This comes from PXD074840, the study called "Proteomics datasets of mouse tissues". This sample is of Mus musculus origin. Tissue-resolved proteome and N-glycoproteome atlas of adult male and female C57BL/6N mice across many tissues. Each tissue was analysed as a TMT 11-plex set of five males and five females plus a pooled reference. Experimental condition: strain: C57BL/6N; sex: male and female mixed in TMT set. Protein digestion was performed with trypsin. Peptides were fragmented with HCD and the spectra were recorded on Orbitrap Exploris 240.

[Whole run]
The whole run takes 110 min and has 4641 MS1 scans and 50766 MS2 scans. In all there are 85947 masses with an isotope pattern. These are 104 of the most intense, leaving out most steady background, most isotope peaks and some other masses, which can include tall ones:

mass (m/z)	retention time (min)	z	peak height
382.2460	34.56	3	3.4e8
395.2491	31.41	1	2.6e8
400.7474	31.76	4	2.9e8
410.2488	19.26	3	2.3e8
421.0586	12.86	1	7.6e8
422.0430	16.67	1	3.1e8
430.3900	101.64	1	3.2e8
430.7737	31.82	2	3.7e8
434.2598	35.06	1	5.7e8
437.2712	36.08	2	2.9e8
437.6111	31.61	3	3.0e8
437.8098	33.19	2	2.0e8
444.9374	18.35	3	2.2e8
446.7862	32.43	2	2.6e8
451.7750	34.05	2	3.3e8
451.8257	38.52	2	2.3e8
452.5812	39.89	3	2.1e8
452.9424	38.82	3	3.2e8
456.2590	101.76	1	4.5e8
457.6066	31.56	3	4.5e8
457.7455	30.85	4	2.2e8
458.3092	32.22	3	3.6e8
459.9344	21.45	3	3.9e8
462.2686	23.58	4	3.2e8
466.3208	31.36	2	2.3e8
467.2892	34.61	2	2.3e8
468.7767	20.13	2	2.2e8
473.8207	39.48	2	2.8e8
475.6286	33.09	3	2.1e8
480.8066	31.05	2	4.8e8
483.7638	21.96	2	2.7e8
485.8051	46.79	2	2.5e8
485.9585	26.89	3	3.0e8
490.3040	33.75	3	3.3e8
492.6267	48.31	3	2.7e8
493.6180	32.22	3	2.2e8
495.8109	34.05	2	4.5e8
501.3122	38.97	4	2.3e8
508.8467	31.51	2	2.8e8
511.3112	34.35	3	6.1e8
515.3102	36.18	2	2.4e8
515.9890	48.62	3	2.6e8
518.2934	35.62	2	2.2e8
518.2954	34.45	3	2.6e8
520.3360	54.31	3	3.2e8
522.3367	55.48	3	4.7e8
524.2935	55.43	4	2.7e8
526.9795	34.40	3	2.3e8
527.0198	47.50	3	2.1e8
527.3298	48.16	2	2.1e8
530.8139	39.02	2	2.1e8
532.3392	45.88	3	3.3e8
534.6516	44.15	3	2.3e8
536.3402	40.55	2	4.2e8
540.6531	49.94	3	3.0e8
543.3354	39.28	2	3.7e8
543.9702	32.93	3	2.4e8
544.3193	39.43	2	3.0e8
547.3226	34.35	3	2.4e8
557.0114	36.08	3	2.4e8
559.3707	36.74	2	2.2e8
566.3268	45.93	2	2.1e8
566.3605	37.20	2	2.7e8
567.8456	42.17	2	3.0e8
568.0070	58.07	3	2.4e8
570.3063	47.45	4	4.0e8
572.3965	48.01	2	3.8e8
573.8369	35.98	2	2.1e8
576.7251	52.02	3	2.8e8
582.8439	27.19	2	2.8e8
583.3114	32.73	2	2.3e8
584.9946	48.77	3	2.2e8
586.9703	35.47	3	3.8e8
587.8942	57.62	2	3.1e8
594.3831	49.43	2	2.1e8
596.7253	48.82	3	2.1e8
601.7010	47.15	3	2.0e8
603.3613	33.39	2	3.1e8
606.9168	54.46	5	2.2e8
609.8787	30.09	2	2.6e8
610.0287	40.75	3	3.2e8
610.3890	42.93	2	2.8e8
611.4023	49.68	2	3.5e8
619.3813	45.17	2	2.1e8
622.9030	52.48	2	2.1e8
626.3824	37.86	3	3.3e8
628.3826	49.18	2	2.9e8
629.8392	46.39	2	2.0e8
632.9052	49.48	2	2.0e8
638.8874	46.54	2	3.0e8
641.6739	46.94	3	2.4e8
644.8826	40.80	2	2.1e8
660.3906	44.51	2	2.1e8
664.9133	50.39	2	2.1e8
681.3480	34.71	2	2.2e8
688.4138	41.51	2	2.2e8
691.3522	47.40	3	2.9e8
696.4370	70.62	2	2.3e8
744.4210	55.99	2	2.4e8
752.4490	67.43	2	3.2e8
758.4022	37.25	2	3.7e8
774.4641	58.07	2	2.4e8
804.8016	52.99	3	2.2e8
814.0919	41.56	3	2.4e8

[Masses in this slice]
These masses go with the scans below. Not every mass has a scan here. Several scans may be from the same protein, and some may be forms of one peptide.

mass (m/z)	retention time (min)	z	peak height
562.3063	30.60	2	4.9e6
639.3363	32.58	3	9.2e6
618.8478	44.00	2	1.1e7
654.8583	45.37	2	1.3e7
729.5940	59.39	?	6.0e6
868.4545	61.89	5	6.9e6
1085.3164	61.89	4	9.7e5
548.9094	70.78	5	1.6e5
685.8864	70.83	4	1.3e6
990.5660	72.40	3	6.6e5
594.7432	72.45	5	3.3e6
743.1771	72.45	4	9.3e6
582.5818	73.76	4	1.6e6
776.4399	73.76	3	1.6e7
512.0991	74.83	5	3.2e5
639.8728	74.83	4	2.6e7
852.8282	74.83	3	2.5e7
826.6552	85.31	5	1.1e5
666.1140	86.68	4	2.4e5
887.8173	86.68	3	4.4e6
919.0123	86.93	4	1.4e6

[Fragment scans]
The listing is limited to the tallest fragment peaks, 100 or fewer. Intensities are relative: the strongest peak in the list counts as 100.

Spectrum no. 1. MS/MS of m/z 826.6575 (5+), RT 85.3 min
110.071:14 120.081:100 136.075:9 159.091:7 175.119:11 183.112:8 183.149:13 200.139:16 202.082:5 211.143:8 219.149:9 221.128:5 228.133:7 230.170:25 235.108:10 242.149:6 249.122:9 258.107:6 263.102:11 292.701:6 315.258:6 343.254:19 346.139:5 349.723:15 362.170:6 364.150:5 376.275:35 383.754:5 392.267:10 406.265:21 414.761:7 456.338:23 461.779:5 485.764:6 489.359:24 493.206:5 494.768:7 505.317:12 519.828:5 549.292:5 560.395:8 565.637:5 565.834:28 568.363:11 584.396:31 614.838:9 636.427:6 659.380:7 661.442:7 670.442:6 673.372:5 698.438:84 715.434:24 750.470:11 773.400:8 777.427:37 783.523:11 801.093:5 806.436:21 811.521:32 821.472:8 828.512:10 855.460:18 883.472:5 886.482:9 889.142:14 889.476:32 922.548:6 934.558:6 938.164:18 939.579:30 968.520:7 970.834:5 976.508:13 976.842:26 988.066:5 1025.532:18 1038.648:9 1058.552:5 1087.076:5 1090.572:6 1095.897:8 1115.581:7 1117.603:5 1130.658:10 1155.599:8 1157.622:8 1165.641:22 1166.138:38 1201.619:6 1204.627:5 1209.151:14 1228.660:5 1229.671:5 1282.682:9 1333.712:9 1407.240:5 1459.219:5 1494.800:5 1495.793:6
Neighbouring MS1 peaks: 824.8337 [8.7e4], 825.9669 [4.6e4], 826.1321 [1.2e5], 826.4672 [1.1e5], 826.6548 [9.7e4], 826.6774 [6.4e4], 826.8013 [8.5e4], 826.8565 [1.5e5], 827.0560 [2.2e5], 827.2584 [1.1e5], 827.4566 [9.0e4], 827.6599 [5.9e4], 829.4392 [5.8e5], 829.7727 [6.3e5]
Fragment assignments: [(175.119, "y1 +R"), (1130.658, "y7"), (565.834, "y7++"), (922.548, "y11++"), (343.254, "b1 +(+229.16)-I"), (456.338, "b2 +L"), (584.396, "b3 +Q"), (698.438, "b4 +N"), (811.521, "b5 +I"), (939.579, "b6 +Q"), (1038.648, "b7 +V"), (1228.660, "y8-NH3"), (614.838, "y8-NH3++"), (315.258, "a1"), (670.442, "a4"), (783.523, "a5"), (346.139, "int. DFT-H2O"), (362.170, "int. VFD"), (364.150, "int. DFT"), (120.081, "imm(F)"), (159.091, "imm(W)"), (230.170, "tag ion"), (1229.671, "y8-NH3 isotope")]
Possible peptides:
1) (+229.16)-ILQNIQVFDFTFSPEEM(+15.99)K(+229.16)QLDALNK(+229.16)NWR selected as M+1 - 80%
2) (+229.16)-ILQNIQVFDFTFSP(+15.99)EEMK(+229.16)QLDALNK(+229.16)NWR selected as M+1 - 10%
Too few site-determining ions to place the modification firmly.

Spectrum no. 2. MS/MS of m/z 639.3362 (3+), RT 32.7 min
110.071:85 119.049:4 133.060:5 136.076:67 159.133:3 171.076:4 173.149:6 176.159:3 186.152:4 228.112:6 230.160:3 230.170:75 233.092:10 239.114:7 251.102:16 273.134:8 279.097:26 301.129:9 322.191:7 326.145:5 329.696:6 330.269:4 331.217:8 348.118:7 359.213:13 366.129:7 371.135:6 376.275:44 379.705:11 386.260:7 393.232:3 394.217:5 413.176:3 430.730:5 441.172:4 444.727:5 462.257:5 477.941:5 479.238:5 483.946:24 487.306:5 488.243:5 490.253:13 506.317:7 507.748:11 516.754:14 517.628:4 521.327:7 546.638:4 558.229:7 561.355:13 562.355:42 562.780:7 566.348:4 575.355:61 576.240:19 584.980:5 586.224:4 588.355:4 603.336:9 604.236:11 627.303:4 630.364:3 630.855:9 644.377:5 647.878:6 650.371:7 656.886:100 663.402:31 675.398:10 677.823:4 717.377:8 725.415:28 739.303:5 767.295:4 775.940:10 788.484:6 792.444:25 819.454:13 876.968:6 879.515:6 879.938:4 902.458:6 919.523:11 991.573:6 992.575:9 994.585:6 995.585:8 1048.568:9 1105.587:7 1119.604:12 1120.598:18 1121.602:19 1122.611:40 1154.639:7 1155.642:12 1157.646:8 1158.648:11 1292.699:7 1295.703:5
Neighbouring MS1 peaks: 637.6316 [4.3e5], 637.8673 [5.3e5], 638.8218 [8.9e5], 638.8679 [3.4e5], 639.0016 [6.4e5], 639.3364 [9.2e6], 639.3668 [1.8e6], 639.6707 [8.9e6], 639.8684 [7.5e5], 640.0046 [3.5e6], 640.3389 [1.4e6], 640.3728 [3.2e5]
Fragment assignments: [(376.275, "y1 +K(+229.16)"), (562.355, "y2 +W"), (663.402, "y3 +T"), (792.444, "y4 +E"), (575.355, "y5++ +K(+229.16)"), (656.886, "y6++ +Y"), (725.415, "y7++ +H"), (775.940, "y8++ +T"), (517.628, "y8+++"), (819.454, "y9++ +S"), (546.638, "y9+++"), (876.968, "y10++ +D"), (584.980, "y10+++"), (279.097, "b2 +YD"), (366.129, "b3 +S"), (604.236, "b5 +TH"), (767.295, "b6 +Y"), (562.780, "b7++ +K(+229.16)"), (627.303, "b8++ +E"), (677.823, "b9++ +T"), (566.348, "y5-H2O++"), (647.878, "y6-H2O++"), (348.118, "b3-H2O"), (586.224, "b5-H2O"), (251.102, "a2"), (576.240, "a5"), (739.303, "a6"), (239.114, "int. TH"), (273.134, "int. HY-CO"), (301.129, "int. HY"), (326.145, "int. STH"), (441.172, "int. DSTH"), (487.306, "int. K(+229.16)E"), (521.327, "int. YK(+229.16)"), (588.355, "int. K(+229.16)ET"), (650.371, "int. YK(+229.16)E"), (110.071, "imm(H)"), (136.076, "imm(Y)"), (230.170, "tag ion")]
Possible peptides:
1) YDSTHYK(+229.16)ETWK(+229.16) - 99%

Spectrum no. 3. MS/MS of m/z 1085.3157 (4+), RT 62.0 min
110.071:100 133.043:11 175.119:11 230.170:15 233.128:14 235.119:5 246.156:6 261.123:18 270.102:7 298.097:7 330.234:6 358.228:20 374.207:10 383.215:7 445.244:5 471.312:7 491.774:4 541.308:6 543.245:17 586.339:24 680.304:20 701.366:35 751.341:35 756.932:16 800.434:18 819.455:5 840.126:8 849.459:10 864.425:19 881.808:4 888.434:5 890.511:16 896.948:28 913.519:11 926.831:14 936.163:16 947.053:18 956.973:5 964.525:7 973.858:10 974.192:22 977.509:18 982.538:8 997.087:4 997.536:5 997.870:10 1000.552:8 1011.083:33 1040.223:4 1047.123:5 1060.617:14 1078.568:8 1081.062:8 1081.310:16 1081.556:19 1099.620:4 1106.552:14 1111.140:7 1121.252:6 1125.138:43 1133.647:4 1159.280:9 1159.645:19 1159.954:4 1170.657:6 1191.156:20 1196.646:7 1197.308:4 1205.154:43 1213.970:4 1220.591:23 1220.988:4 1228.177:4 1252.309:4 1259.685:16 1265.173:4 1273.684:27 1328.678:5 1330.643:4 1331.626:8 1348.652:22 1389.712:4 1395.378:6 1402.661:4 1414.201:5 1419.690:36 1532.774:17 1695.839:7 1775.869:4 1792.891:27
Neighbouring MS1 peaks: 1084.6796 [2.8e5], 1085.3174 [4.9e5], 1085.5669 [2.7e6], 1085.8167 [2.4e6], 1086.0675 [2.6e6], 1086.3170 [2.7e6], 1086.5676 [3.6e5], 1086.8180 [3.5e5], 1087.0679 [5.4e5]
Fragment assignments: [(175.119, "y1 +R"), (246.156, "y2 +A"), (383.215, "y3 +H"), (543.245, "y4 +C(+57.02)"), (680.304, "y5 +H"), (751.341, "y6 +A"), (864.425, "y7 +I"), (977.509, "y8 +L"), (1106.552, "y9 +E"), (1220.591, "y10 +N"), (1348.652, "y11 +Q"), (1419.690, "y12 +A"), (1532.774, "y13 +L"), (1695.839, "y14 +Y"), (1792.891, "y15 +P"), (896.948, "y15++"), (358.228, "b1 +(+229.16)-Q"), (471.312, "b2 +I"), (586.339, "b3 +D"), (701.366, "b4 +D"), (800.434, "b5 +V"), (913.519, "b6 +L"), (1000.552, "b7 +S"), (1099.620, "b8 +V"), (1170.657, "b9 +A"), (756.932, "b12++ +SVR"), (890.511, "b15++ +PAV"), (947.053, "b16++ +L"), (1011.083, "b17++ +Q"), (1060.617, "b18++ +V"), (1125.138, "b19++ +E"), (1205.154, "b20++ +C(+57.02)"), (1273.684, "b21++ +H"), (849.459, "b21+++"), (881.808, "b22+++ +P"), (936.163, "b23+++ +Y"), (973.858, "b24+++ +L"), (997.536, "b25+++ +A"), (1040.223, "b26+++ +Q"), (1121.252, "b28+++ +NE"), (1196.646, "b30+++ +LI"), (1330.643, "y11-H2O"), (1331.626, "y11-NH3"), (1402.661, "y12-NH3"), (1775.869, "y15-NH3"), (888.434, "y15-NH3++"), (956.973, "y16-NH3++"), (982.538, "b7-H2O"), (1265.173, "b21-NH3++"), (330.234, "a1"), (1081.062, "prec-NH3++++"), (233.128, "int. PY-CO"), (235.119, "int. HP"), (261.123, "int. PY"), (270.102, "int. C(+57.02)H-CO"), (298.097, "int. C(+57.02)H"), (374.207, "int. PYL"), (445.244, "int. PYLA"), (110.071, "imm(H)"), (133.043, "imm(C(cam))"), (230.170, "tag ion"), (974.192, "b24+++ isotope"), (997.870, "b25+++ isotope"), (1081.310, "prec-NH3++++ isotope"), (1081.556, "prec-NH3++++ 2nd isotope")]
Possible peptides:
1) (+229.16)-QIDDVLSVASVRPAVLQVEC(+57.02)HPYLAQNELIAHC(+57.02)HAR - 99%

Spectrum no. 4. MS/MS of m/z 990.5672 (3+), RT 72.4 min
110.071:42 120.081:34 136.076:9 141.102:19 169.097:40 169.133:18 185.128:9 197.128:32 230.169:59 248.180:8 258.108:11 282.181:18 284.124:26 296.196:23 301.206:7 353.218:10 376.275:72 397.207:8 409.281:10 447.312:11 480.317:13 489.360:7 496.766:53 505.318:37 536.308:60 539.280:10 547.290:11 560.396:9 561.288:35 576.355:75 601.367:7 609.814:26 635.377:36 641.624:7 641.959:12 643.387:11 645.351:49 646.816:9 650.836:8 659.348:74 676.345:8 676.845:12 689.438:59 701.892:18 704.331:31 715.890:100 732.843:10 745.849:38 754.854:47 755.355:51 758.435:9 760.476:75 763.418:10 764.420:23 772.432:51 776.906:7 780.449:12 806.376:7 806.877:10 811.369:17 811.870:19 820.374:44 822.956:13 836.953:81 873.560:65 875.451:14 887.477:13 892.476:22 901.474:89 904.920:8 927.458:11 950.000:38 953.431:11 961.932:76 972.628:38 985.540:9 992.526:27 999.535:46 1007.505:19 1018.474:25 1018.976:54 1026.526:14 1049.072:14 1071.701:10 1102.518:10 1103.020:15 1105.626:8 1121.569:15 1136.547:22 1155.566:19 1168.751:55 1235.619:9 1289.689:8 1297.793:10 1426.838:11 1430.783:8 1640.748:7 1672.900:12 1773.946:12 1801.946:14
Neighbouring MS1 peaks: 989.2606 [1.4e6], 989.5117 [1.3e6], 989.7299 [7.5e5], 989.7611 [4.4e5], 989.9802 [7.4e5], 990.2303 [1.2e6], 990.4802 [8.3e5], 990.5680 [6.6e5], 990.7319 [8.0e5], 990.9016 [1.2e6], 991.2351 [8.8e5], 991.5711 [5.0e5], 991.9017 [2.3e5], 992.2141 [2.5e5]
Fragment assignments: [(376.275, "y1 +K(+229.16)"), (505.318, "y2 +E"), (576.355, "y3 +A"), (689.438, "y4 +L"), (760.476, "y5 +A"), (873.560, "y6 +L"), (972.628, "y7 +V"), (1071.701, "y8 +V"), (1168.751, "y9 +P"), (1297.793, "y10 +E"), (1426.838, "y11 +E"), (301.206, "b1 +(+229.16)-A"), (643.387, "b3 +WR"), (780.449, "b4 +H"), (992.526, "b6 +PD"), (496.766, "b6++"), (1121.569, "b7 +E"), (561.288, "b7++"), (609.814, "b8++ +P"), (659.348, "b9++ +V"), (1430.783, "b10 +L"), (715.890, "b10++"), (772.432, "b11++ +L"), (1672.900, "b12 +E"), (836.953, "b12++"), (1801.946, "b13 +E"), (901.474, "b13++"), (950.000, "b14++ +P"), (999.535, "b15++ +V"), (1049.072, "b16++ +V"), (763.418, "b4-NH3"), (650.836, "b9-NH3++"), (892.476, "b13-H2O++"), (1773.946, "a13"), (169.133, "int. PV-CO"), (185.128, "int. LA"), (197.128, "int. PV"), (296.196, "int. PVV"), (409.281, "int. PVVL"), (480.317, "int. PVVLA"), (110.071, "imm(H)"), (230.169, "tag ion")]
Possible peptides:
1) (+229.16)-AWRHPDEPVLLEEPVVLALAEK(+229.16) - 99%
Probable co-eluting peptide: (+229.16)-AHC(+57.02)LSEVEHDTMPADLPAIAADFVEDQEVC(+57.02)K(+229.16)/4 at m/z 989.73, with y2 536.308, y3 635.377, y4 764.420, b6 927.458, y6 1007.505, b7 1026.526, y7 1136.547, b8 1155.566, y8 1235.619

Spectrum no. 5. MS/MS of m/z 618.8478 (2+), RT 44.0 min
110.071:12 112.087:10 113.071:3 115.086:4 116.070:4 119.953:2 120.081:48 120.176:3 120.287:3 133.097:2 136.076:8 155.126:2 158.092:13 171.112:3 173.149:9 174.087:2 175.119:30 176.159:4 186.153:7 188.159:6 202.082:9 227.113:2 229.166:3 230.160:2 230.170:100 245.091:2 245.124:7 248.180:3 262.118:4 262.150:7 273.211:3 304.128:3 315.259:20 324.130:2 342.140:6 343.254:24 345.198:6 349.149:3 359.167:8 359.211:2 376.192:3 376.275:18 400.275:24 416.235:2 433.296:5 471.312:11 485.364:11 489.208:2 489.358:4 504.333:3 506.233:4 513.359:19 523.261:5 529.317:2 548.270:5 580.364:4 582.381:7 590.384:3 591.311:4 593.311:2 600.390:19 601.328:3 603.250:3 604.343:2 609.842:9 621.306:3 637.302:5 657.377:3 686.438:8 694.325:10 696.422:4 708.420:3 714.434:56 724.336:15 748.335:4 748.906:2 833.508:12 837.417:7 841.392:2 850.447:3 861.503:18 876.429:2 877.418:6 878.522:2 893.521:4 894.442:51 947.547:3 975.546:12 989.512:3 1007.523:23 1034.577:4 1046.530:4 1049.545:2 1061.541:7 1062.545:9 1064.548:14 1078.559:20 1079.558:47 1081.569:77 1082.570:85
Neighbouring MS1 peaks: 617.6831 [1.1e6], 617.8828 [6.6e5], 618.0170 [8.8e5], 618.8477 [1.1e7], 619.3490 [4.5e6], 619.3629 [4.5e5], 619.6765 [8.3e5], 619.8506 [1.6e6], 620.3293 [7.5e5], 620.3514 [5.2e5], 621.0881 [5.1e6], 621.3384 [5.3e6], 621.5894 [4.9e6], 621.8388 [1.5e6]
Fragment assignments: [(175.119, "y1 +R"), (262.150, "y2 +S"), (376.192, "y3 +N"), (523.261, "y4 +F"), (637.302, "y5 +N"), (724.336, "y6 +S"), (837.417, "y7 +L"), (894.442, "y8 +G"), (343.254, "b1 +(+229.16)-L"), (400.275, "b2 +G"), (513.359, "b3 +L"), (600.390, "b4 +S"), (714.434, "b5 +N"), (861.503, "b6 +F"), (975.546, "b7 +N"), (158.092, "y1-NH3"), (245.124, "y2-NH3"), (359.167, "y3-NH3"), (506.233, "y4-NH3"), (876.429, "y8-H2O"), (877.418, "y8-NH3"), (582.381, "b4-H2O"), (696.422, "b5-H2O"), (315.259, "a1"), (485.364, "a3"), (686.438, "a5"), (833.508, "a6"), (947.547, "a7"), (609.842, "prec-H2O++"), (349.149, "int. SNF"), (112.087, "imm(R-NH3)"), (120.081, "imm(F)"), (230.170, "tag ion")]
Possible peptides:
1) (+229.16)-LGLSNFNSR - 99%

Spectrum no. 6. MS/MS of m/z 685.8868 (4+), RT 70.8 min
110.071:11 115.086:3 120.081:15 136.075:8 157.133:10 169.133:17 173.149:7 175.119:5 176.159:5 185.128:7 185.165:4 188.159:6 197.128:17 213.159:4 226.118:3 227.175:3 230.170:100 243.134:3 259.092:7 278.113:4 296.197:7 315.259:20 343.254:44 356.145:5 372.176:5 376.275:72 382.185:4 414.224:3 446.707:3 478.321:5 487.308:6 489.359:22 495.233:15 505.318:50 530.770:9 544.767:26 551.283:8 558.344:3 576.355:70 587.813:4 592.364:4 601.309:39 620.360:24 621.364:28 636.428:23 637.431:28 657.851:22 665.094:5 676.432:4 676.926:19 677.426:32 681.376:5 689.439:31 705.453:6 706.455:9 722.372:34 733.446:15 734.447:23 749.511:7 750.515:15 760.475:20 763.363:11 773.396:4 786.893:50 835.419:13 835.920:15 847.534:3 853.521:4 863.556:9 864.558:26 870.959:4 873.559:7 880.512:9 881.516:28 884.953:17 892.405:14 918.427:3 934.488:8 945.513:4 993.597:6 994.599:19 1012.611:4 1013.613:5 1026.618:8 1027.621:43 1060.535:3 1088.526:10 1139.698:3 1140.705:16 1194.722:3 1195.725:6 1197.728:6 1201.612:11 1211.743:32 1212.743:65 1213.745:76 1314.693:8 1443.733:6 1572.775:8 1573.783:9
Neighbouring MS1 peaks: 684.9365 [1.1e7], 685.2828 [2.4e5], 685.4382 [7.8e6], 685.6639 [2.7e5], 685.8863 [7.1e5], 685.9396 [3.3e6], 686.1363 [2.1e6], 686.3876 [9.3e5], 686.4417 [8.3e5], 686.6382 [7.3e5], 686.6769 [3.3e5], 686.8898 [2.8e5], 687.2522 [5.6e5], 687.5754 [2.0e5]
Against scan 4, this peptide measures about 229.16 Da lighter. The peaks in common include that scan's y1, y2, y3, y4, y5 and y6. Shifted by that mass, divided by the ion's charge: that scan's b3 to 414.224, b4 to 551.283, b6 to 763.363, b6++ to 382.185, b7 to 892.405.
Fragment assignments: [(376.275, "y1 +K(+229.16)"), (505.318, "y2 +E"), (576.355, "y3 +A"), (689.439, "y4 +L"), (760.475, "y5 +A"), (873.559, "y6 +L"), (414.224, "b3 +AWR"), (551.283, "b4 +H"), (763.363, "b6 +PD"), (382.185, "b6++"), (892.405, "b7 +E"), (446.707, "b7++"), (495.233, "b8++ +P"), (1088.526, "b9 +V"), (544.767, "b9++"), (1201.612, "b10 +L"), (601.309, "b10++"), (1314.693, "b11 +L"), (657.851, "b11++"), (1443.733, "b12 +E"), (722.372, "b12++"), (1572.775, "b13 +E"), (786.893, "b13++"), (835.419, "b14++ +P"), (884.953, "b15++ +V"), (934.488, "b16++ +V"), (487.308, "y2-H2O"), (558.344, "y3-H2O"), (1060.535, "a9"), (681.376, "prec-H2O++++"), (296.197, "int. PVV"), (356.145, "int. EEP"), (372.176, "int. LEE"), (110.071, "imm(H)"), (230.170, "tag ion"), (835.920, "b14++ isotope"), (1573.783, "b13 isotope")]
Possible peptides:
1) AWRHPDEPVLLEEPVVLALAEK(+229.16) - 99%

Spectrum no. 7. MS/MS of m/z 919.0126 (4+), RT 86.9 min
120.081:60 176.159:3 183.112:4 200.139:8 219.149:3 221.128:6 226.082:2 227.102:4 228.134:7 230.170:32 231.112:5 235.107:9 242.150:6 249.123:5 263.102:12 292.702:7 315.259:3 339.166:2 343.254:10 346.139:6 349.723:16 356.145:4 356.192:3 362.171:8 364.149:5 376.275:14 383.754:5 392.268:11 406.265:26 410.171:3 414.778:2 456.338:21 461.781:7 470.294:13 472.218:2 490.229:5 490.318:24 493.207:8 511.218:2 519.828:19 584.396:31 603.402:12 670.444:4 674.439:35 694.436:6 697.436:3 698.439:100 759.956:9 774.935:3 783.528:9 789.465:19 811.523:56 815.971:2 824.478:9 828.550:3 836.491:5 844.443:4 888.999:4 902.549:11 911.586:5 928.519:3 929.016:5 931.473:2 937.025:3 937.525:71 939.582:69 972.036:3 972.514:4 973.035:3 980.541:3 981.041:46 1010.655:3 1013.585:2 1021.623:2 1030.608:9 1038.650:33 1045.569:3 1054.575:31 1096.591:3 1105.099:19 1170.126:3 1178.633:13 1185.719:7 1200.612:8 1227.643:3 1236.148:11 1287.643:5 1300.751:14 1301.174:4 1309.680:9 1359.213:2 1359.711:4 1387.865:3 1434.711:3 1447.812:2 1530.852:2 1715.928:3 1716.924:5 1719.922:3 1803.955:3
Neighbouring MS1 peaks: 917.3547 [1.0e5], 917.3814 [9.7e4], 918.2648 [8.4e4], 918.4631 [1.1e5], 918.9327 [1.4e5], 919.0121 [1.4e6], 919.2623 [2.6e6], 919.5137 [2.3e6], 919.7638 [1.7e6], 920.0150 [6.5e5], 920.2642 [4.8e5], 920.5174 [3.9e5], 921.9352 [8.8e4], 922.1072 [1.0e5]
Fragment assignments: [(376.275, "y1 +K(+229.16)"), (490.318, "y2 +N"), (603.402, "y3 +L"), (674.439, "y4 +A"), (789.465, "y5 +D"), (902.549, "y6 +L"), (1030.608, "y7 +Q"), (1387.865, "y8 +K(+229.16)"), (694.436, "y8++"), (759.956, "y9++ +M"), (824.478, "y10++ +E"), (888.999, "y11++ +E"), (343.254, "b1 +(+229.16)-I"), (456.338, "b2 +L"), (584.396, "b3 +Q"), (698.439, "b4 +N"), (811.523, "b5 +I"), (939.582, "b6 +Q"), (1038.650, "b7 +V"), (1185.719, "b8 +F"), (1300.751, "b9 +D"), (1447.812, "b10 +F"), (1013.585, "y7-NH3"), (815.971, "y10-NH3++"), (1021.623, "b7-NH3"), (1530.852, "b11-H2O"), (315.259, "a1"), (670.444, "a4"), (783.528, "a5"), (911.586, "a6"), (1010.655, "a7"), (200.139, "int. NI-CO"), (221.128, "int. FT-CO"), (228.134, "int. NI"), (231.112, "int. FT-H2O"), (235.107, "int. FS"), (242.150, "int. LQ"), (249.123, "int. FT"), (263.102, "int. FD"), (346.139, "int. DFT-H2O"), (356.192, "int. LQN"), (362.171, "int. VFD"), (364.149, "int. DFT"), (410.171, "int. FDF"), (490.229, "int. QVFD"), (511.218, "int. FDFT"), (120.081, "imm(F)"), (230.170, "tag ion")]
Possible peptides:
1) (+229.16)-ILQNIQVFDFTFSP(+15.99)EEMK(+229.16)QLDALNK(+229.16) selected as M+1 - 85%

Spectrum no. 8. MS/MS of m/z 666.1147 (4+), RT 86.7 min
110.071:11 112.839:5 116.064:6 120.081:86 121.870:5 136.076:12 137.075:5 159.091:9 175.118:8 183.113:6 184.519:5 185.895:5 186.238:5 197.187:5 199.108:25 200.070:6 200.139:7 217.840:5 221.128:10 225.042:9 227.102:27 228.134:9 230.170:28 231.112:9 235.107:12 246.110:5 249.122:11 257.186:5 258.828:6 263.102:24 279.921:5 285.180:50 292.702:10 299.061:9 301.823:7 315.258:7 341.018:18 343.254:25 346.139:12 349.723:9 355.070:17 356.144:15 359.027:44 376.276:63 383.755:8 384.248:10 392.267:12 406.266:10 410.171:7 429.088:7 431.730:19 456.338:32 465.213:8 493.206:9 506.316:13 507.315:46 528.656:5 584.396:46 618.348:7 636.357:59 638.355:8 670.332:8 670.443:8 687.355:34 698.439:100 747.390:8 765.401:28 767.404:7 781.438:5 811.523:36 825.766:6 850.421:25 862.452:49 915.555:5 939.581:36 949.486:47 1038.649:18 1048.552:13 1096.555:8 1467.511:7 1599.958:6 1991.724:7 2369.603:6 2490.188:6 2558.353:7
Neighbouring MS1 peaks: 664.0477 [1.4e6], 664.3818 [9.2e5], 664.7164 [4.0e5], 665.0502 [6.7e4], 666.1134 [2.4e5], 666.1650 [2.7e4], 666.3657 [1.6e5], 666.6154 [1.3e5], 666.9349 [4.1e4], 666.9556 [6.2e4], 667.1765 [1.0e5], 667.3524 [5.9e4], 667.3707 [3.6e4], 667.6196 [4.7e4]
Fragment assignments: [(376.276, "y1 +K(+229.16)"), (507.315, "y2 +M"), (636.357, "y3 +E"), (765.401, "y4 +E"), (343.254, "b1 +(+229.16)-I"), (456.338, "b2 +L"), (584.396, "b3 +Q"), (698.439, "b4 +N"), (811.523, "b5 +I"), (939.581, "b6 +Q"), (1038.649, "b7 +V"), (618.348, "y3-H2O"), (747.390, "y4-H2O"), (315.258, "a1"), (670.443, "a4"), (200.139, "int. NI-CO"), (221.128, "int. FT-CO"), (228.134, "int. NI"), (231.112, "int. FT-H2O"), (235.107, "int. FS"), (249.122, "int. FT"), (263.102, "int. FD"), (410.171, "int. FDF"), (120.081, "imm(F)"), (230.170, "tag ion")]
Possible peptides:
1) (+229.16)-ILQNIQVFDFTFSP(+15.99)EEMK(+229.16) selected as M+1 - 85%

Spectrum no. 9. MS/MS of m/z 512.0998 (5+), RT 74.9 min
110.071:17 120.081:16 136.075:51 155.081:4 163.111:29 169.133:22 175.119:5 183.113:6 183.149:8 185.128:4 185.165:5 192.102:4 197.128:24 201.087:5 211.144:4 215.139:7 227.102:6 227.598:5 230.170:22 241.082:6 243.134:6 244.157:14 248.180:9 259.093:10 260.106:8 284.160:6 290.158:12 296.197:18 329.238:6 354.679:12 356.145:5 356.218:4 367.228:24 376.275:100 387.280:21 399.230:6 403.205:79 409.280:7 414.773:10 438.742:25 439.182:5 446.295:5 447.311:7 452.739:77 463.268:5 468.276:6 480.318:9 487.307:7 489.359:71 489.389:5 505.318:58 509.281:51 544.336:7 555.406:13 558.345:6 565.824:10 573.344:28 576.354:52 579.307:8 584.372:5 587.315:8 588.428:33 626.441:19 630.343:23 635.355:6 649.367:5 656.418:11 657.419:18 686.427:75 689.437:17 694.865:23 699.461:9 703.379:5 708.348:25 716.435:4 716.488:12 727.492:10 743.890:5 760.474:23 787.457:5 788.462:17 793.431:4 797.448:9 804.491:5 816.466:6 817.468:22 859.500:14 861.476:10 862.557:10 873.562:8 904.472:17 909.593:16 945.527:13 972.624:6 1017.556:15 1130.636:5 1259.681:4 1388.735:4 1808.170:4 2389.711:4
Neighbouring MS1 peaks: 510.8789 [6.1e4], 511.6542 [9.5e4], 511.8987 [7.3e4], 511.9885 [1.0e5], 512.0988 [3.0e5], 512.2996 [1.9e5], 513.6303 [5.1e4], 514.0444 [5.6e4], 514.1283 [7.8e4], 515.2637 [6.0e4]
Relative to scan 6, this peptide measures about 184.06 Da lighter. Recurring here: that scan's y1, y2, y3, y4, y5 and y6. Shifted by that mass, divided by the ion's charge: that scan's b4 to 367.228 (b1 here), b6 to 579.307 (b3 here), b6++ to 290.158 (b3++ here), b7 to 708.348 (b4 here), b7++ to 354.679 (b4++ here).
Fragment assignments: [(376.275, "y1 +K(+229.16)"), (505.318, "y2 +E"), (576.354, "y3 +A"), (689.437, "y4 +L"), (760.474, "y5 +A"), (873.562, "y6 +L"), (972.624, "y7 +V"), (367.228, "b1 +(+229.16)-H"), (579.307, "b3 +PD"), (290.158, "b3++"), (708.348, "b4 +E"), (354.679, "b4++"), (403.205, "b5++ +P"), (904.472, "b6 +V"), (452.739, "b6++"), (1017.556, "b7 +L"), (509.281, "b7++"), (1130.636, "b8 +L"), (565.824, "b8++"), (1259.681, "b9 +E"), (630.343, "b9++"), (1388.735, "b10 +E"), (694.865, "b10++"), (487.307, "y2-H2O"), (244.157, "y2-H2O++"), (558.345, "y3-H2O"), (169.133, "int. PV-CO"), (185.128, "int. LA"), (197.128, "int. PV"), (201.087, "int. AE"), (215.139, "int. LE-CO"), (227.102, "int. EP"), (241.082, "int. EE-H2O"), (243.134, "int. LE"), (259.093, "int. EE"), (296.197, "int. PVV"), (356.145, "int. EEP"), (356.218, "int. LLE"), (409.280, "int. PVVL"), (439.182, "int. PDEP"), (480.318, "int. PVVLA"), (110.071, "imm(H)"), (230.170, "tag ion")]
Possible peptides:
1) (+229.16)-HPDEPVLLEEPVVLALAEK(+229.16) - 99%

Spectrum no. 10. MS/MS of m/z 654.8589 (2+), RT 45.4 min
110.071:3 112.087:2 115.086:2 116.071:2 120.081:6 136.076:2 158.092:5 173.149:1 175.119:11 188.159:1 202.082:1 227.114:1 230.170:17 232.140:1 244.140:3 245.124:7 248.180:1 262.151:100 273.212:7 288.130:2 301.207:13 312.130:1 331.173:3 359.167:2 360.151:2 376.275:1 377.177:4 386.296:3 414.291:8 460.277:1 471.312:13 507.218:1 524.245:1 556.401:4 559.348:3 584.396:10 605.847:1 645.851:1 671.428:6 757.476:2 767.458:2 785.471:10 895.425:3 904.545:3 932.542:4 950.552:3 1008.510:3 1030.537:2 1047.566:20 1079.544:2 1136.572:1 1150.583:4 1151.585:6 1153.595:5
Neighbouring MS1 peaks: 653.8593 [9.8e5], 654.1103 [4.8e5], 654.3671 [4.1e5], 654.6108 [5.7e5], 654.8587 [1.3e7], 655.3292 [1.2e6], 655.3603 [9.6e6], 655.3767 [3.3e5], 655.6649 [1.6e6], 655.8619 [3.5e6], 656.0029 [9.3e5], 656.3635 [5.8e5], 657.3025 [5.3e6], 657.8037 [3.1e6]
Against scan 5, this peptide measures about 72.02 Da heavier. Recurring here: scan 5's y1 and y2. Moved by the same mass: scan 5's b7 to 1047.566 (b8 here).
Fragment assignments: [(175.119, "y1 +R"), (262.151, "y2 +S"), (377.177, "y3 +N(+0.98)"), (524.245, "y4 +F"), (895.425, "y8"), (1008.510, "y9 +L"), (301.207, "b1 +(+229.16)-A"), (414.291, "b2 +L"), (471.312, "b3 +G"), (584.396, "b4 +L"), (671.428, "b5 +S"), (785.471, "b6 +N"), (932.542, "b7 +F"), (1047.566, "b8 +N(+0.98)"), (158.092, "y1-NH3"), (244.140, "y2-H2O"), (245.124, "y2-NH3"), (359.167, "y3-H2O"), (360.151, "y3-NH3"), (507.218, "y4-NH3"), (767.458, "b6-H2O"), (1030.537, "b8-NH3"), (273.212, "a1"), (386.296, "a2"), (556.401, "a4"), (757.476, "a6"), (904.545, "a7"), (645.851, "prec-H2O++"), (202.082, "int. SN"), (112.087, "imm(R-NH3)"), (120.081, "imm(F)"), (230.170, "tag ion")]
Possible peptides:
1) (+229.16)-ALGLSNFN(+0.98)SR - 99%

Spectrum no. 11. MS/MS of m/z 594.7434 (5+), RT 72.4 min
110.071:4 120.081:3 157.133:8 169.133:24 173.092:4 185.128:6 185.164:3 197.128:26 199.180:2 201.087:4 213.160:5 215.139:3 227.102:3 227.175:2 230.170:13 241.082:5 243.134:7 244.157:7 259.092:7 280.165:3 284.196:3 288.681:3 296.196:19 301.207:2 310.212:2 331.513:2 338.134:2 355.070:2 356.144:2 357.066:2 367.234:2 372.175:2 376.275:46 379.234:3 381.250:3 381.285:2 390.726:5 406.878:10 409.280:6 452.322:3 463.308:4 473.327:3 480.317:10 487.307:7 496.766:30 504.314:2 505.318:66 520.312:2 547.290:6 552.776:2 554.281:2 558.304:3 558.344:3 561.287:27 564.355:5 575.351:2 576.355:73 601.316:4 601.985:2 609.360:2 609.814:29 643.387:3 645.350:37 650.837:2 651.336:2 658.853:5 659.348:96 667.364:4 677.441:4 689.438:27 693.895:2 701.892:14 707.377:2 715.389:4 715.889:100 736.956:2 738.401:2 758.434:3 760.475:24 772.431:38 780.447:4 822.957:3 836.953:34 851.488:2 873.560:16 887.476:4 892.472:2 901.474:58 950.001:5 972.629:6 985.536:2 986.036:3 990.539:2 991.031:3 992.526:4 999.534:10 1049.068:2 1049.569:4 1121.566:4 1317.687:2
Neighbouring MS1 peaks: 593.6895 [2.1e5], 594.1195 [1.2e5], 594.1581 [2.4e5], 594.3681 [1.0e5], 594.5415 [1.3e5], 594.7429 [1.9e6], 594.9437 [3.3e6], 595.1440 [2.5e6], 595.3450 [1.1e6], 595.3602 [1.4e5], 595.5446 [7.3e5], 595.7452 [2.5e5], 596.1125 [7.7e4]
The same neutral mass as scan 4, at another charge and at about the same time. The peaks in common include scan 4's b16++, y1, y2, y3, y4, y5, y6 and y7.
Fragment assignments: [(376.275, "y1 +K(+229.16)"), (505.318, "y2 +E"), (576.355, "y3 +A"), (288.681, "y3++"), (689.438, "y4 +L"), (760.475, "y5 +A"), (873.560, "y6 +L"), (972.629, "y7 +V"), (301.207, "b1 +(+229.16)-A"), (643.387, "b3 +WR"), (780.447, "b4 +H"), (390.726, "b4++"), (992.526, "b6 +PD"), (496.766, "b6++"), (331.513, "b6+++"), (1121.566, "b7 +E"), (561.287, "b7++"), (609.814, "b8++ +P"), (406.878, "b8+++"), (1317.687, "b9 +V"), (659.348, "b9++"), (715.889, "b10++ +L"), (772.431, "b11++ +L"), (836.953, "b12++ +E"), (558.304, "b12+++"), (901.474, "b13++ +E"), (601.316, "b13+++"), (950.001, "b14++ +P"), (999.534, "b15++ +V"), (1049.068, "b16++ +V"), (487.307, "y2-H2O"), (244.157, "y2-H2O++"), (558.344, "y3-H2O"), (280.165, "y3-NH3++"), (552.776, "b7-NH3++"), (650.837, "b9-NH3++"), (707.377, "b10-NH3++"), (892.472, "b13-H2O++"), (990.539, "b15-H2O++"), (157.133, "int. LA-CO"), (169.133, "int. PV-CO"), (173.092, "int. AE-CO"), (185.128, "int. LA"), (185.164, "int. VL-CO"), (197.128, "int. PV"), (199.180, "int. LL-CO"), (201.087, "int. AE"), (213.160, "int. VL"), (215.139, "int. LE-CO"), (227.102, "int. EP"), (227.175, "int. LL"), (241.082, "int. EE-H2O"), (243.134, "int. LE"), (259.092, "int. EE"), (284.196, "int. VLA"), (296.196, "int. PVV"), (310.212, "int. PVL"), (338.134, "int. EEP-H2O"), (356.144, "int. EEP"), (372.175, "int. LEE"), (409.280, "int. PVVL"), (480.317, "int. PVVLA"), (651.336, "int. PDEPVL"), (110.071, "imm(H)"), (230.170, "tag ion"), (1049.569, "b16++ isotope")]
Possible peptides:
1) (+229.16)-AWRHPDEPVLLEEPVVLALAEK(+229.16) - 99%

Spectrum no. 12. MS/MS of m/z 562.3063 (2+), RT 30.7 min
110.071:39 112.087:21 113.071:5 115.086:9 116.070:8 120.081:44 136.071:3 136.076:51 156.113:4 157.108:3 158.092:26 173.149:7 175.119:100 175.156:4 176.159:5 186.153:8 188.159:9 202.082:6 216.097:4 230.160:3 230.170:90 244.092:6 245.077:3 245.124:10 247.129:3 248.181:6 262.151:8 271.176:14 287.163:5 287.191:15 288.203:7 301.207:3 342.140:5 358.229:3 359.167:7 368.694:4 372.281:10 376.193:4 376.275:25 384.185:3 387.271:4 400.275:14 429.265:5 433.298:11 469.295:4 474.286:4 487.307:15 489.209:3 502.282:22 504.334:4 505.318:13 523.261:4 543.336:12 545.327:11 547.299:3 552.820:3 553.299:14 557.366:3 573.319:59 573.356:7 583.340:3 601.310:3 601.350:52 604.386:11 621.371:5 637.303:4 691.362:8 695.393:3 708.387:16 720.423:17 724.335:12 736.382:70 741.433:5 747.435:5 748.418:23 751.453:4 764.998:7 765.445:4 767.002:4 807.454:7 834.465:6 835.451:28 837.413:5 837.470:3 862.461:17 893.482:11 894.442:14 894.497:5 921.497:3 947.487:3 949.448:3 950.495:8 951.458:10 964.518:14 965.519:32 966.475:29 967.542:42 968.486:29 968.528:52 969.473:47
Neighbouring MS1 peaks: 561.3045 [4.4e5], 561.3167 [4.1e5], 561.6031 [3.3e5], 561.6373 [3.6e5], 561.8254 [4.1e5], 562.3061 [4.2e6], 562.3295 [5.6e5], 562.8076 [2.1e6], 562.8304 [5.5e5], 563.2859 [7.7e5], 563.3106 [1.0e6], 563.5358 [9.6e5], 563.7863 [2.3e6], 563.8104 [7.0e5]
Compared with scan 5, this peptide measures about 113.08 Da lighter. Recurring here: that scan's y1, y2, y3, y4, y5, y6 and y7. Moved by the same mass: scan 5's b2 to 287.191 (b1 here), b3 to 400.275 (b2 here), b4 to 487.307 (b3 here), b5 to 601.350 (b4 here), b6 to 748.418 (b5 here).
Fragment assignments: [(175.119, "y1 +R"), (262.151, "y2 +S"), (376.193, "y3 +N"), (523.261, "y4 +F"), (637.303, "y5 +N"), (724.335, "y6 +S"), (837.413, "y7 +L"), (287.191, "b1 +(+229.16)-G"), (400.275, "b2 +L"), (487.307, "b3 +S"), (601.350, "b4 +N"), (748.418, "b5 +F"), (862.461, "b6 +N"), (157.108, "y1-H2O"), (158.092, "y1-NH3"), (245.124, "y2-NH3"), (359.167, "y3-NH3"), (469.295, "b3-H2O"), (583.340, "b4-H2O"), (372.281, "a2"), (573.356, "a4"), (720.423, "a5"), (834.465, "a6"), (553.299, "prec-H2O++"), (112.087, "imm(R-NH3)"), (120.081, "imm(F)"), (230.170, "tag ion")]
Possible peptides:
1) (+229.16)-GLSNFNSR - 99%

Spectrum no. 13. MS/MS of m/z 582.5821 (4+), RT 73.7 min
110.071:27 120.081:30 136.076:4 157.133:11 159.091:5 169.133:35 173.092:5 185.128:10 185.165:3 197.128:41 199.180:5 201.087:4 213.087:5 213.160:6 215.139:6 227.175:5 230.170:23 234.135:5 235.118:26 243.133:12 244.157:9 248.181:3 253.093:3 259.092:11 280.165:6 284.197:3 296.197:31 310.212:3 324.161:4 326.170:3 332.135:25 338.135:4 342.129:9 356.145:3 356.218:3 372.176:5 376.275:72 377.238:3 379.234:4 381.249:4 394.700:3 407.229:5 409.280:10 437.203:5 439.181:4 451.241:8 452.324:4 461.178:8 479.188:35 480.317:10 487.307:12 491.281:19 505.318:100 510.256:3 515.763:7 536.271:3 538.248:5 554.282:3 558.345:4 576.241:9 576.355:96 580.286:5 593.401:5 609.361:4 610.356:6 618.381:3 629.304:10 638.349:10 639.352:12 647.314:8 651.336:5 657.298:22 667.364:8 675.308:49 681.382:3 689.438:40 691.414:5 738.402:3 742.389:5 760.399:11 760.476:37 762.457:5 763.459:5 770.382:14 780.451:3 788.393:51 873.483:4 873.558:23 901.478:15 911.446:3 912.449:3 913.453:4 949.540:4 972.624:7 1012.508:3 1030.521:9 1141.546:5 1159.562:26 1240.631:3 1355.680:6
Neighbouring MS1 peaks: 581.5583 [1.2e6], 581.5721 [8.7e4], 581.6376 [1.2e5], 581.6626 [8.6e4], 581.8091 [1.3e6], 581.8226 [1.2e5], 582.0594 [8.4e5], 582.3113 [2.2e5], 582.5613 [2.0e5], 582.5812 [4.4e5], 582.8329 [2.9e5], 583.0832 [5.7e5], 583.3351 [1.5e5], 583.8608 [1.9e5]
Relative to scan 9, this peptide measures about 229.16 Da lighter. Shared peaks include scan 9's y1, y2, y3, y4, y5, y6 and y7. Shifted by that mass, divided by the ion's charge: scan 9's b4 to 479.188, b6 to 675.308, b7 to 788.393, b7++ to 394.700, b8 to 901.478.
Fragment assignments: [(376.275, "y1 +K(+229.16)"), (505.318, "y2 +E"), (576.355, "y3 +A"), (689.438, "y4 +L"), (760.476, "y5 +A"), (873.558, "y6 +L"), (972.624, "y7 +V"), (235.118, "b2 +HP"), (479.188, "b4 +DE"), (576.241, "b5 +P"), (675.308, "b6 +V"), (788.393, "b7 +L"), (394.700, "b7++"), (901.478, "b8 +L"), (451.241, "b8++"), (1030.521, "b9 +E"), (515.763, "b9++"), (1159.562, "b10 +E"), (580.286, "b10++"), (1355.680, "b12 +PV"), (487.307, "y2-H2O"), (244.157, "y2-H2O++"), (558.345, "y3-H2O"), (280.165, "y3-NH3++"), (332.135, "b3-H2O"), (461.178, "b4-H2O"), (657.298, "b6-H2O"), (770.382, "b7-H2O"), (1012.508, "b9-H2O"), (1141.546, "b10-H2O"), (647.314, "a6"), (760.399, "a7"), (873.483, "a8"), (157.133, "int. LA-CO"), (169.133, "int. PV-CO"), (173.092, "int. AE-CO"), (185.128, "int. LA"), (185.165, "int. VL-CO"), (197.128, "int. PV"), (199.180, "int. LL-CO"), (201.087, "int. AE"), (213.087, "int. PD"), (213.160, "int. VL"), (215.139, "int. LE-CO"), (227.175, "int. LL"), (243.133, "int. LE"), (259.092, "int. EE"), (284.197, "int. VLA"), (296.197, "int. PVV"), (310.212, "int. PVL"), (326.170, "int. EPV"), (338.135, "int. EEP-H2O"), (342.129, "int. PDE"), (356.145, "int. EEP"), (356.218, "int. LLE"), (372.176, "int. LEE"), (409.280, "int. PVVL"), (439.181, "int. PDEP"), (480.317, "int. PVVLA"), (538.248, "int. PDEPV"), (593.401, "int. PVVLAL"), (651.336, "int. PDEPVL"), (681.382, "int. PVLLEE"), (110.071, "imm(H)"), (230.170, "tag ion")]
Possible peptides:
1) HPDEPVLLEEPVVLALAEK(+229.16) - 99%

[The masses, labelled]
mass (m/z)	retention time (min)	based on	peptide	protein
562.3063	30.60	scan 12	(+229.16)-GLSNFNSR	Akr1a1
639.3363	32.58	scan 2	YDSTHYK(+229.16)ETWK(+229.16)	Akr1a1
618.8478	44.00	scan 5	(+229.16)-LGLSNFNSR	Akr1a1
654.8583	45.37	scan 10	(+229.16)-ALGLSNFN(+0.98)SR	Akr1a1
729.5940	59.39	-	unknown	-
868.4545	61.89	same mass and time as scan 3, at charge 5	(+229.16)-QIDDVLSVASVRPAVLQVEC(+57.02)HPYLAQNELIAHC(+57.02)HAR	Akr1a1
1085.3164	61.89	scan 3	(+229.16)-QIDDVLSVASVRPAVLQVEC(+57.02)HPYLAQNELIAHC(+57.02)HAR	Akr1a1
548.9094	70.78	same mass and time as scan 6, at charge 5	AWRHPDEPVLLEEPVVLALAEK(+229.16)	Akr1a1
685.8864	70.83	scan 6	AWRHPDEPVLLEEPVVLALAEK(+229.16)	Akr1a1
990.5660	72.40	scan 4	(+229.16)-AWRHPDEPVLLEEPVVLALAEK(+229.16)	Akr1a1
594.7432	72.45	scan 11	(+229.16)-AWRHPDEPVLLEEPVVLALAEK(+229.16)	Akr1a1
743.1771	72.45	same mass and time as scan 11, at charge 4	(+229.16)-AWRHPDEPVLLEEPVVLALAEK(+229.16)	Akr1a1
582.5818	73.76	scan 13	HPDEPVLLEEPVVLALAEK(+229.16)	Akr1a1
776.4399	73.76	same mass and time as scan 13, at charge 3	HPDEPVLLEEPVVLALAEK(+229.16)	Akr1a1
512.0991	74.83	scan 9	(+229.16)-HPDEPVLLEEPVVLALAEK(+229.16)	Akr1a1
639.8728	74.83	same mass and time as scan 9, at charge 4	(+229.16)-HPDEPVLLEEPVVLALAEK(+229.16)	Akr1a1
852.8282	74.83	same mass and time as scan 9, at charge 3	(+229.16)-HPDEPVLLEEPVVLALAEK(+229.16)	Akr1a1
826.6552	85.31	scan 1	(+229.16)-ILQNIQVFDFTFSPEEM(+15.99)K(+229.16)QLDALNK(+229.16)NWR selected as M+1 (site uncertain)	Akr1a1
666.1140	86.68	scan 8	(+229.16)-ILQNIQVFDFTFSP(+15.99)EEMK(+229.16) selected as M+1	Akr1a1
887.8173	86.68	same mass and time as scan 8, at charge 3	(+229.16)-ILQNIQVFDFTFSP(+15.99)EEMK(+229.16) selected as M+1	Akr1a1
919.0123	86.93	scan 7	(+229.16)-ILQNIQVFDFTFSP(+15.99)EEMK(+229.16)QLDALNK(+229.16) selected as M+1	Akr1a1

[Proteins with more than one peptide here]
- Scans 1, 2, 3, 4, 5, 6, 7, 8, 9, 10, 11, 12 and 13: 10 peptides of Aldo-keto reductase family 1 member A1 (Akr1a1, Q9JII6). These scans cover residues 135-145, 158-203, 219-240 and 270-297 of its 325 residues.